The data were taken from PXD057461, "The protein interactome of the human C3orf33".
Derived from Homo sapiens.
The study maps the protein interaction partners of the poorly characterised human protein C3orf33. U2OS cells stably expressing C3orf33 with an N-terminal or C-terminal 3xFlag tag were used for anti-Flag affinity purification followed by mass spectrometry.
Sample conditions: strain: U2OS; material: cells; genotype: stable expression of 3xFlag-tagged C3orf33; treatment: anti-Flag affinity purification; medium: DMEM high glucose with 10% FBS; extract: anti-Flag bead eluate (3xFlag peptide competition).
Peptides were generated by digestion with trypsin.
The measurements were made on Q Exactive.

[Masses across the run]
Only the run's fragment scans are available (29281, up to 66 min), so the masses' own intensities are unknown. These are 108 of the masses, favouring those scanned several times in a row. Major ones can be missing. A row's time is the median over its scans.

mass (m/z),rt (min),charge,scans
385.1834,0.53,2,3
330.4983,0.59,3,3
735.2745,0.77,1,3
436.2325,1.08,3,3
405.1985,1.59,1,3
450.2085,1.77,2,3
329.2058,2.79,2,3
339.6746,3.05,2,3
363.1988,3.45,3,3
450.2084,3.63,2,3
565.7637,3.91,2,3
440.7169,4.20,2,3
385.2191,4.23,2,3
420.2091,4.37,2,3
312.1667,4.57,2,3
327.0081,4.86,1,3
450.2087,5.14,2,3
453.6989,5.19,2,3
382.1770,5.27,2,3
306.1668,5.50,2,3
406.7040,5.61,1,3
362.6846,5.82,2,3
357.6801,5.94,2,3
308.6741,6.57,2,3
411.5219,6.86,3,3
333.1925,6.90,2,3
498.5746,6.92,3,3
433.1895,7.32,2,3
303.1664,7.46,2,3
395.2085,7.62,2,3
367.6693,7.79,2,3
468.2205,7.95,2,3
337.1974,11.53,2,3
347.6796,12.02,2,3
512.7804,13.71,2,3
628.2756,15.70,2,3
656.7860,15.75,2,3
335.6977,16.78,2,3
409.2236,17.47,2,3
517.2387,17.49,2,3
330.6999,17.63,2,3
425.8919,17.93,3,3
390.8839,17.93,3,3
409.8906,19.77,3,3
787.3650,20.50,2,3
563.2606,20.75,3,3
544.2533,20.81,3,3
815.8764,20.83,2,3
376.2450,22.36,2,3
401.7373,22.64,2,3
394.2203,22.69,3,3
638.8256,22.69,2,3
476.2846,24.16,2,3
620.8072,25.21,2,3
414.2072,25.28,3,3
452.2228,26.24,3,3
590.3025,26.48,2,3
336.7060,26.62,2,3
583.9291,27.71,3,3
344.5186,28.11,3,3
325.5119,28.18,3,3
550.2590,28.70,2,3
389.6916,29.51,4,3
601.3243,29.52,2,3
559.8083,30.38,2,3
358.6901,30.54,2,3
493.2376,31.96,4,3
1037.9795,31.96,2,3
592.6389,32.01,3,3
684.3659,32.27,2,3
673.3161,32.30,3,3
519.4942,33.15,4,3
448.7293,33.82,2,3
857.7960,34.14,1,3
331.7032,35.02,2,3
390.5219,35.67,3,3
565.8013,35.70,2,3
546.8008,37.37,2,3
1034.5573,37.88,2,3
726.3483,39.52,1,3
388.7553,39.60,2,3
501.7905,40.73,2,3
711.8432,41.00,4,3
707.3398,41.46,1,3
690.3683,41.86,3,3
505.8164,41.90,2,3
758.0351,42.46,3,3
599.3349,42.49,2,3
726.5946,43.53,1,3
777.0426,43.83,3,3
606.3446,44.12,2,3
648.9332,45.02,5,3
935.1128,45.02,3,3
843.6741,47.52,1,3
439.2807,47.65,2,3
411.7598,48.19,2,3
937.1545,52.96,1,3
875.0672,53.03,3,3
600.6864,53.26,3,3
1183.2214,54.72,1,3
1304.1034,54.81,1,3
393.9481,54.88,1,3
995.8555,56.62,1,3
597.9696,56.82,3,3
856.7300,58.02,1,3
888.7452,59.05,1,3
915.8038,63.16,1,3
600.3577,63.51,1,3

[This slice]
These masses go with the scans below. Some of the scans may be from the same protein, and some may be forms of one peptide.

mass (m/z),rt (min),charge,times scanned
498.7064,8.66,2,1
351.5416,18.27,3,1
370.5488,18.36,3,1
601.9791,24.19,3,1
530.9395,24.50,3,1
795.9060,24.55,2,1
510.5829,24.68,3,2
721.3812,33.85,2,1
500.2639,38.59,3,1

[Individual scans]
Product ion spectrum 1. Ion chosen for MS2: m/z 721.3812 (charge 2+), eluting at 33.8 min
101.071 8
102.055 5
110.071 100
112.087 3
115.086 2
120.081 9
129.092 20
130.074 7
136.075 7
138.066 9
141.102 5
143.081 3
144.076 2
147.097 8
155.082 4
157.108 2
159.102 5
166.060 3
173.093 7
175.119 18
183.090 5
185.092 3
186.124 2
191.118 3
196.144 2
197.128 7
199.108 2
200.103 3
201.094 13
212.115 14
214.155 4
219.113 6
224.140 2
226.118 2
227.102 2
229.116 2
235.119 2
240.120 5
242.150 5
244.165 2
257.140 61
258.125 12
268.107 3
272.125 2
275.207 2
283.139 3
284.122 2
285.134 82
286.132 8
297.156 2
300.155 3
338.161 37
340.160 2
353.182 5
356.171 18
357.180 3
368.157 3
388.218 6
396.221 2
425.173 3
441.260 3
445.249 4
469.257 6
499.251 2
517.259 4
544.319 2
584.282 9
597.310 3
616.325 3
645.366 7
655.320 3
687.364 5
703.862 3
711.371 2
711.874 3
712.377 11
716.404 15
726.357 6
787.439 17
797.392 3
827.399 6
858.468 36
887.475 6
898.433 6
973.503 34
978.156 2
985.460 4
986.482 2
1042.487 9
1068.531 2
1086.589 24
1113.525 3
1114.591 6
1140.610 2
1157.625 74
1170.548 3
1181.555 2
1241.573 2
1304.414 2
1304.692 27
Ion assignments:
| m/z | ion |
|---|---|
| 175.119 | y1 |
| 445.249 | y4 |
| 544.319 | y5 |
| 645.366 | y6 |
| 716.404 | y7 |
| 787.439 | y8 |
| 858.468 | y9 |
| 973.503 | y10 |
| 1086.589 | y11 |
| 1157.625 | y12 |
| 1304.692 | y13 |
| 285.134 | b2 |
| 356.171 | b3 |
| 469.257 | b4 |
| 584.282 | b5 |
| 655.320 | b6 |
| 726.357 | b7 |
| 797.392 | b8 |
| 898.433 | b9 |
| 157.108 | y1-H2O |
| 1140.610 | y12-NH3 |
| 338.161 | b3-H2O |
| 257.140 | a2 |
| 441.260 | a4 |
| 712.377 | prec-H2O^2 |
| 115.086 | internal AA-CO |
| 143.081 | internal AA |
| 155.082 | internal AT-H2O |
| 173.093 | internal AT |
| 191.118 | internal FA-CO |
| 200.103 | internal AQ |
| 219.113 | internal FA |
| 229.116 | internal LD |
| 242.150 | internal VAA |
| 300.155 | internal ALD |
| 101.071 | Imm-Q |
| 110.071 | Imm-H |
| 112.087 | Imm-R-NH3 |
| 120.081 | Imm-F |
Possible sequences:
  HFALDAAATVAAQR (0.99)
Probably co-isolated: EAGAGGLSIAVEGPSK (2+, m/z 721.88): y4 388.218, y5 517.259, y6 616.325, y7 687.364

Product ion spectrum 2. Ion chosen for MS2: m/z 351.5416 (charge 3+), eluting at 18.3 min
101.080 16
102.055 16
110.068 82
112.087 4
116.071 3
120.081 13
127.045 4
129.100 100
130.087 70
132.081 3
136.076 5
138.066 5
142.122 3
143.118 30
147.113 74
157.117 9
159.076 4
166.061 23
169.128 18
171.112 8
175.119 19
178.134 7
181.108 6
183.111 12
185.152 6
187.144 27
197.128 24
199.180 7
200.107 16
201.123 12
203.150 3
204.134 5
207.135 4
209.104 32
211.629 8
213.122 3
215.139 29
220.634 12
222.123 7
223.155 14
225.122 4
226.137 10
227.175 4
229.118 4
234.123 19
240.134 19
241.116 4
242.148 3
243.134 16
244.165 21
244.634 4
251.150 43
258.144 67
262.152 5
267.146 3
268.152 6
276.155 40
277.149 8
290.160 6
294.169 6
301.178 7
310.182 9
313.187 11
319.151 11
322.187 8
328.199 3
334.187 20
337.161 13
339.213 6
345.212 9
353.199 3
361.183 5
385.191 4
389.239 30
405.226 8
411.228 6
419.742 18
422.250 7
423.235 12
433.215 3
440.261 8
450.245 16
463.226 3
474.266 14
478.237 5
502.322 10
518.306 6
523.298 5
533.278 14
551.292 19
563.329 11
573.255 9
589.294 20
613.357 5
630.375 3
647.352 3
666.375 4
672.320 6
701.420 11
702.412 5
Ion assignments:
| m/z | ion |
|---|---|
| 147.113 | y1 |
| 276.155 | y2 |
| 389.239 | y3 |
| 502.322 | y4 |
| 630.375 | y5 |
| 701.420 | y6 |
| 419.742 | y7^2 |
| 215.139 | b2 |
| 423.235 | b4 |
| 551.292 | b5 |
| 130.087 | y1-NH3 |
| 258.144 | y2-H2O |
| 613.357 | y5-NH3 |
| 411.228 | y7-NH3^2 |
| 197.128 | b2-H2O |
| 334.187 | b3-H2O |
| 405.226 | b4-H2O |
| 533.278 | b5-H2O |
| 267.146 | b5-H2O^2 |
| 647.352 | b6-NH3 |
| 187.144 | a2 |
| 523.298 | a5 |
| 313.187 | internal AQI |
| 322.187 | internal LHA |
| 337.161 | internal HAQ |
| 450.245 | internal LHAQ |
| 102.055 | Imm-E |
Possible sequences:
  TLHAQIIEK (0.99)

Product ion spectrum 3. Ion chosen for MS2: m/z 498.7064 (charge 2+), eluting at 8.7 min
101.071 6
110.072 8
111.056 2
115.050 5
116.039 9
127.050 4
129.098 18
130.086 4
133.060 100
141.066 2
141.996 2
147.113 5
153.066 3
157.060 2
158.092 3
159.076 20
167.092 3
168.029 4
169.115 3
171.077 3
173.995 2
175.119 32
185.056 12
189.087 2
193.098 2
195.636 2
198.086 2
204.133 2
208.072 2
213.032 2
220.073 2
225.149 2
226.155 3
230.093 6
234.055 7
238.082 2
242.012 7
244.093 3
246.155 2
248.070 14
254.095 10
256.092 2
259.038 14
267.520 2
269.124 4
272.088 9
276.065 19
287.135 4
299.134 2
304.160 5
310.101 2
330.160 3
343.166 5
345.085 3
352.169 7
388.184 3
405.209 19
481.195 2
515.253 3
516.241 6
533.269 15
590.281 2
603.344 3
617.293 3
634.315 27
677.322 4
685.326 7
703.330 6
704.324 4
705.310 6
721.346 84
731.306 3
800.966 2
Ion assignments:
| m/z | ion |
|---|---|
| 175.119 | y1 |
| 304.160 | y2 |
| 405.209 | y3 |
| 533.269 | y4 |
| 634.315 | y5 |
| 721.346 | y6 |
| 276.065 | b2 |
| 158.092 | y1-NH3 |
| 287.135 | y2-NH3 |
| 388.184 | y3-NH3 |
| 515.253 | y4-H2O |
| 516.241 | y4-NH3 |
| 617.293 | y5-NH3 |
| 703.330 | y6-H2O |
| 704.324 | y6-NH3 |
| 352.169 | y6-H2O^2 |
| 345.085 | b3-H2O |
| 248.070 | a2 |
| 171.077 | internal ST-H2O |
| 189.087 | internal ST |
| 101.071 | Imm-Q |
Possible sequences:
  DC[Carbamidomethyl]STQTER (0.99)

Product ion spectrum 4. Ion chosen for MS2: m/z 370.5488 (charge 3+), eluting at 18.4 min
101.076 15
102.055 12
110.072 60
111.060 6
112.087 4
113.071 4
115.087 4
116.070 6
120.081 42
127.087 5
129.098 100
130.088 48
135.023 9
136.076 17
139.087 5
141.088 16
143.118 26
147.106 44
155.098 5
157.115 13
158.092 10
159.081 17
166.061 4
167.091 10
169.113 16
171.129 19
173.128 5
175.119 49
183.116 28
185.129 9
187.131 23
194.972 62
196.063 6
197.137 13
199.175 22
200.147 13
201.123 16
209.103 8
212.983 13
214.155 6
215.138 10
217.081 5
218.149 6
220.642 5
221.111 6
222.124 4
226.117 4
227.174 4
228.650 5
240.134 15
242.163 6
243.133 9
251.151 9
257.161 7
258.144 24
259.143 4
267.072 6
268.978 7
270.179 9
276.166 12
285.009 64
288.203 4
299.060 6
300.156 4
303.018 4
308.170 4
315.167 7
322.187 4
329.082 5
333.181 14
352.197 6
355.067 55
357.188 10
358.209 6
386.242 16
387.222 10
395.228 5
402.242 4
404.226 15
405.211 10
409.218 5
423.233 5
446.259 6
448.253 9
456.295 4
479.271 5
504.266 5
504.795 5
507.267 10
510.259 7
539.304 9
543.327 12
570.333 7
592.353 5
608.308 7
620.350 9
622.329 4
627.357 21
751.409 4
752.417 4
Ion assignments:
| m/z | ion |
|---|---|
| 167.091 | y2^2 |
| 446.259 | y3 |
| 448.253 | y7^2 |
| 504.795 | y8^2 |
| 215.138 | b2 |
| 352.197 | b3 |
| 423.233 | b4 |
| 130.088 | y1-NH3 |
| 315.167 | y2-H2O |
| 110.072 | Imm-H |
Possible sequences:
  TLHAQIIE[Carbamidomethyl]K (0.40)

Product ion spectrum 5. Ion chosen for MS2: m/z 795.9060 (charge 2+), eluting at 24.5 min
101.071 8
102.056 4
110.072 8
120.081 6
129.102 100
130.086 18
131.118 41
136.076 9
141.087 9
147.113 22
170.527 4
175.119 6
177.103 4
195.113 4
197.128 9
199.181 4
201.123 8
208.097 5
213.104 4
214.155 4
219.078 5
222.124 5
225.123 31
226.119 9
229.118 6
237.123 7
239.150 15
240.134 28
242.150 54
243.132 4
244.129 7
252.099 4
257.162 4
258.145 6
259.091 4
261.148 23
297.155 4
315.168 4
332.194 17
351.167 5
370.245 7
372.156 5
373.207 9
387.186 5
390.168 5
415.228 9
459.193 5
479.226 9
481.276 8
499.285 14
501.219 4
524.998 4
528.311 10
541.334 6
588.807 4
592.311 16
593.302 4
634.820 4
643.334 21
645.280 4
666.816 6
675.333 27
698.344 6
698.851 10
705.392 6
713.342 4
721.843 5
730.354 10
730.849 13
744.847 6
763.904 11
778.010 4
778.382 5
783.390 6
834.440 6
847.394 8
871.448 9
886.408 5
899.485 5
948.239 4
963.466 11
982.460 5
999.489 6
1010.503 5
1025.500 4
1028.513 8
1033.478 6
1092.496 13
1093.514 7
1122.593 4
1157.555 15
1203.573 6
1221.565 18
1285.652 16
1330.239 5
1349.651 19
Ion assignments:
| m/z | ion |
|---|---|
| 147.113 | y1 |
| 332.194 | y3 |
| 479.226 | y4 |
| 592.311 | y5 |
| 705.392 | y6 |
| 834.440 | y7 |
| 963.466 | y8 |
| 1221.565 | y10 |
| 1349.651 | y11 |
| 675.333 | y11^2 |
| 242.150 | b2 |
| 370.245 | b3 |
| 499.285 | b4 |
| 886.408 | b7 |
| 999.489 | b8 |
| 129.102 | y1-H2O |
| 130.086 | y1-NH3 |
| 244.129 | y2-NH3 |
| 315.168 | y3-NH3 |
| 415.228 | y4-CH4SO |
| 528.311 | y5-CH4SO |
| 899.485 | y8-CH4SO |
| 1203.573 | y10-H2O |
| 1285.652 | y11-CH4SO |
| 643.334 | y11-CH4SO^2 |
| 666.816 | y11-NH3^2 |
| 730.354 | y12-H2O^2 |
| 730.849 | y12-NH3^2 |
| 225.123 | b2-NH3 |
| 481.276 | b4-H2O |
| 982.460 | b8-NH3 |
| 214.155 | a2 |
| 763.904 | prec-CH4SO^2 |
| 387.186 | internal KEE |
| 501.219 | internal EEEI |
| 101.071 | Imm-Q |
| 102.056 | Imm-E |
Possible sequences:
  IQKEEEEILM[Oxidation]ANK (0.99)

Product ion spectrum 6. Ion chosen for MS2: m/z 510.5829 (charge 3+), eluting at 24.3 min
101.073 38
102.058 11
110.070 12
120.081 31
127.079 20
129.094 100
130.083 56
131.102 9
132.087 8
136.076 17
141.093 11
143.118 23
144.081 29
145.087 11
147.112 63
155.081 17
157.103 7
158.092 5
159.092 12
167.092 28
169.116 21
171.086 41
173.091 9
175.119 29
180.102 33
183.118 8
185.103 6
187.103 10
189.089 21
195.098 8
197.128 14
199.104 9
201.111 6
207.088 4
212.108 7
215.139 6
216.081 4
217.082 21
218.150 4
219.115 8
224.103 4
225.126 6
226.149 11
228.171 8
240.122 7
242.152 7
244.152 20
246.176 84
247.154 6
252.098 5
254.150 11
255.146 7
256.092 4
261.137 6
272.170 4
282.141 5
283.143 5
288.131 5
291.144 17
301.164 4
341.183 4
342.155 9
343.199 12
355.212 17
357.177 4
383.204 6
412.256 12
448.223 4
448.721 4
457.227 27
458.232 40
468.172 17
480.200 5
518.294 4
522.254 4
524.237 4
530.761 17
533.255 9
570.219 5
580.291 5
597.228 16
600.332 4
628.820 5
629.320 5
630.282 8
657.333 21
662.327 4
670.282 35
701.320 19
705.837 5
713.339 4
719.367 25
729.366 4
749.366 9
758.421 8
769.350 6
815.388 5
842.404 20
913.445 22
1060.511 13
Ion assignments:
| m/z | ion |
|---|---|
| 175.119 | y1 |
| 518.294 | y4 |
| 719.367 | y6 |
| 913.445 | y7 |
| 457.227 | y7^2 |
| 1060.511 | y8 |
| 530.761 | y8^2 |
| 580.291 | y9^2 |
| 628.820 | y10^2 |
| 657.333 | y11^2 |
| 217.082 | b2 |
| 158.092 | y1-NH3 |
| 448.223 | y7-H2O^2 |
| 522.254 | y8-NH3^2 |
| 705.837 | y12-H2O^2 |
| 256.092 | b3-H2O |
| 189.089 | a2 |
| 110.070 | Imm-H |
| 120.081 | Imm-F |
| 448.721 | y7-H2O^2 iso1 |
| 629.320 | y10^2 iso1 |
Possible sequences:
  TDGPVFH[Carbamidomethyl]SNTLER (0.90)

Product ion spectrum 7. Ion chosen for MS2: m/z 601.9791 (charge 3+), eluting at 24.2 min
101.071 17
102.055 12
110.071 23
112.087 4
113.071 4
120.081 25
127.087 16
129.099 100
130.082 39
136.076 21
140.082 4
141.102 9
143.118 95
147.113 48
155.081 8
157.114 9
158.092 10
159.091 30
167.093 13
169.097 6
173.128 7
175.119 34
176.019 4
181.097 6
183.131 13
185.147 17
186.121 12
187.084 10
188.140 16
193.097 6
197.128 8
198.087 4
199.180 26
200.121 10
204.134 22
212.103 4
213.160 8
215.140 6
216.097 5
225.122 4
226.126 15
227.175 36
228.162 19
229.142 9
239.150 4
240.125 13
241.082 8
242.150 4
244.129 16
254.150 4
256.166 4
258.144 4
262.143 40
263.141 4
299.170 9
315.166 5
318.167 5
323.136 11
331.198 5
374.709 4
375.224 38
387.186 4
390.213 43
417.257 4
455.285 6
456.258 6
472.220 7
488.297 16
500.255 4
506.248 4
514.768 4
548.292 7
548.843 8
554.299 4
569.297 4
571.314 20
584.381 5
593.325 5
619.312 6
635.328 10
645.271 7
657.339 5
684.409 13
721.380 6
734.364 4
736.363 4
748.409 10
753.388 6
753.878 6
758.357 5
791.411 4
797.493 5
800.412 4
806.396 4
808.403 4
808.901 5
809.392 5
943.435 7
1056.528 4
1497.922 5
Ion assignments:
| m/z | ion |
|---|---|
| 175.119 | y1 |
| 417.257 | y3 |
| 488.297 | y4 |
| 635.328 | y5 |
| 318.167 | y5^2 |
| 748.409 | y6 |
| 374.709 | y6^2 |
| 753.388 | y12^2 |
| 299.170 | b2 |
| 943.435 | b7 |
| 472.220 | b7^2 |
| 1056.528 | b8 |
| 158.092 | y1-NH3 |
| 684.409 | y6-CH4SO |
| 797.493 | y7-CH4SO |
| 721.380 | y12-CH4SO^2 |
| 808.403 | y13-H2O^2 |
| 808.901 | y13-NH3^2 |
| 806.396 | b13-H2O^2 |
| 143.118 | a1 |
| 101.071 | Imm-Q |
| 102.055 | Imm-E |
| 112.087 | Imm-R-NH3 |
Possible sequences:
  [Carbamidomethyl]-IQKEEEEILM[Oxidation]ANKR (0.20)
  IQKE[Carbamidomethyl]EEEILM[Oxidation]ANKR (0.10)
  IQKEE[Carbamidomethyl]EEILM[Oxidation]ANKR (0.10)
  IQKEEE[Carbamidomethyl]EILM[Oxidation]ANKR (0.10)
These differ only in where the modification sits.

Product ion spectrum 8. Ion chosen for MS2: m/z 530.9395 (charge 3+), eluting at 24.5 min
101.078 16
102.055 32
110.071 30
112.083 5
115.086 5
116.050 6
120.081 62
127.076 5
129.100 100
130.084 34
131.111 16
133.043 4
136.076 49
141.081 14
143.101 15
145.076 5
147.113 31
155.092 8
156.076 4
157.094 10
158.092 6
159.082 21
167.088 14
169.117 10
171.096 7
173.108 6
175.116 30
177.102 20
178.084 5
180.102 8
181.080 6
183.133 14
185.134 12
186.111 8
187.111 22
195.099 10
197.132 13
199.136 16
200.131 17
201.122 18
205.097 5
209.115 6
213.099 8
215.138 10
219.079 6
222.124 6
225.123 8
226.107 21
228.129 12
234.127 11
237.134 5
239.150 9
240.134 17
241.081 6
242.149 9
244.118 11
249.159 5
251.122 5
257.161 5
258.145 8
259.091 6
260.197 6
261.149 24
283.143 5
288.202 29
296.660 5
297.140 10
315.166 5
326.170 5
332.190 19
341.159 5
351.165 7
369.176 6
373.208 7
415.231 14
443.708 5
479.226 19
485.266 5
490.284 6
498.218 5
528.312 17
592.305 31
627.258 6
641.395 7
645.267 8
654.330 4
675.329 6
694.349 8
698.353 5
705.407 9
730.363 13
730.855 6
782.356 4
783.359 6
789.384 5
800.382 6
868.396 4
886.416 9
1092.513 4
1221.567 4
The same neutral mass as scan 5, in a different charge state and at about the same time. Shared peaks include scan 5's b7, y1, y3, y4, y5, y6, y10 and y11^2.
Ion assignments:
| m/z | ion |
|---|---|
| 147.113 | y1 |
| 332.190 | y3 |
| 479.226 | y4 |
| 592.305 | y5 |
| 296.660 | y5^2 |
| 705.407 | y6 |
| 1092.513 | y9 |
| 1221.567 | y10 |
| 675.329 | y11^2 |
| 242.149 | b2 |
| 886.416 | b7 |
| 443.708 | b7^2 |
| 130.084 | y1-NH3 |
| 315.166 | y3-NH3 |
| 415.231 | y4-CH4SO |
| 528.312 | y5-CH4SO |
| 641.395 | y6-CH4SO |
| 730.363 | y12-H2O^2 |
| 730.855 | y12-NH3^2 |
| 225.123 | b2-NH3 |
| 868.396 | b7-H2O |
| 102.055 | Imm-E |
Possible sequences:
  IQKEEEEILM[Oxidation]ANK (0.99)

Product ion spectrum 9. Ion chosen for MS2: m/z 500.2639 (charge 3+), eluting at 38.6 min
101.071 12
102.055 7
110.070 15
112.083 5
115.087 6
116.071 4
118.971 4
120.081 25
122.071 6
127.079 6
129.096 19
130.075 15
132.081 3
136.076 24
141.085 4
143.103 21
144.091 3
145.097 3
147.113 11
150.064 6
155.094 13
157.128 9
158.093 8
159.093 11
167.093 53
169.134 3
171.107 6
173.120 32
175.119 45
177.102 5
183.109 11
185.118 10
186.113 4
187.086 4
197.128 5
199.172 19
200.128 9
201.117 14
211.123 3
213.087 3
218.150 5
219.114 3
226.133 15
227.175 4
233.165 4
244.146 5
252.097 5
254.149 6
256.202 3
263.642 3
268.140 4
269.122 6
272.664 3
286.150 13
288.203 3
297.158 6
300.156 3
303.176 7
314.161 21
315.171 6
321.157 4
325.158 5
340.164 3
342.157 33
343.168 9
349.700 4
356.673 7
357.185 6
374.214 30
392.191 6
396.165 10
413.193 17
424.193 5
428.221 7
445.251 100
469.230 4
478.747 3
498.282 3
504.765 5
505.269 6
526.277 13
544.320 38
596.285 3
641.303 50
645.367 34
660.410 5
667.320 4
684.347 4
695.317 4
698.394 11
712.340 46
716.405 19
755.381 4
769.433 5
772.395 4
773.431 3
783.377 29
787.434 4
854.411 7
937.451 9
Ion assignments:
| m/z | ion |
|---|---|
| 175.119 | y1 |
| 303.176 | y2 |
| 374.214 | y3 |
| 445.251 | y4 |
| 544.320 | y5 |
| 272.664 | y5^2 |
| 645.367 | y6 |
| 716.405 | y7 |
| 787.434 | y8 |
| 342.157 | b2 |
| 413.193 | b3 |
| 526.277 | b4 |
| 263.642 | b4^2 |
| 641.303 | b5 |
| 321.157 | b5^2 |
| 712.340 | b6 |
| 356.673 | b6^2 |
| 783.377 | b7 |
| 392.191 | b7^2 |
| 854.411 | b8 |
| 158.093 | y1-NH3 |
| 286.150 | y2-NH3 |
| 357.185 | y3-NH3 |
| 428.221 | y4-NH3 |
| 698.394 | y7-H2O |
| 349.700 | y7-H2O^2 |
| 769.433 | y8-H2O |
| 478.747 | y10-NH3^2 |
| 937.451 | b9-H2O |
| 469.230 | b9-H2O^2 |
| 167.093 | a1 |
| 314.161 | a2 |
| 498.282 | a4 |
| 684.347 | a6 |
| 755.381 | a7 |
| 219.114 | internal FA |
| 300.156 | internal ALD |
| 101.071 | Imm-Q |
| 110.070 | Imm-H |
| 120.081 | Imm-F |
Possible sequences:
  H[Carbamidomethyl]FALDAAATVAAQR (0.45)
  [Carbamidomethyl]-HFALDAAATVAAQR (0.25)
These differ only in where the modification sits.

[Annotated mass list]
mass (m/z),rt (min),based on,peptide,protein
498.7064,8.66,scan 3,DC[Carbamidomethyl]STQTER,AMOT
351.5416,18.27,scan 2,TLHAQIIEK,AMOT
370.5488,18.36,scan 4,TLHAQIIE[Carbamidomethyl]K (only a guess),"AMOT, if the peptide is right"
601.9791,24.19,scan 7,[Carbamidomethyl]-IQKEEEEILM[Oxidation]ANKR (only a guess),"AMOT, if the peptide is right"
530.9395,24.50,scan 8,IQKEEEEILM[Oxidation]ANK,AMOT
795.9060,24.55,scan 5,IQKEEEEILM[Oxidation]ANK,AMOT
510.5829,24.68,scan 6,TDGPVFH[Carbamidomethyl]SNTLER,AMOT
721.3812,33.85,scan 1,HFALDAAATVAAQR,AMOT
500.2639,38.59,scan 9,H[Carbamidomethyl]FALDAAATVAAQR (only a guess),"AMOT, if the peptide is right"

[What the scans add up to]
- Scans 1, 2, 3, 5, 6 and 8: 5 peptides of Angiomotin (AMOT, Q4VCS5). These scans cover residues 693-706, 727-739, 750-758, 861-868 and 1052-1064 of its 1084 residues. Scans 4, 7 and 9 may belong here too.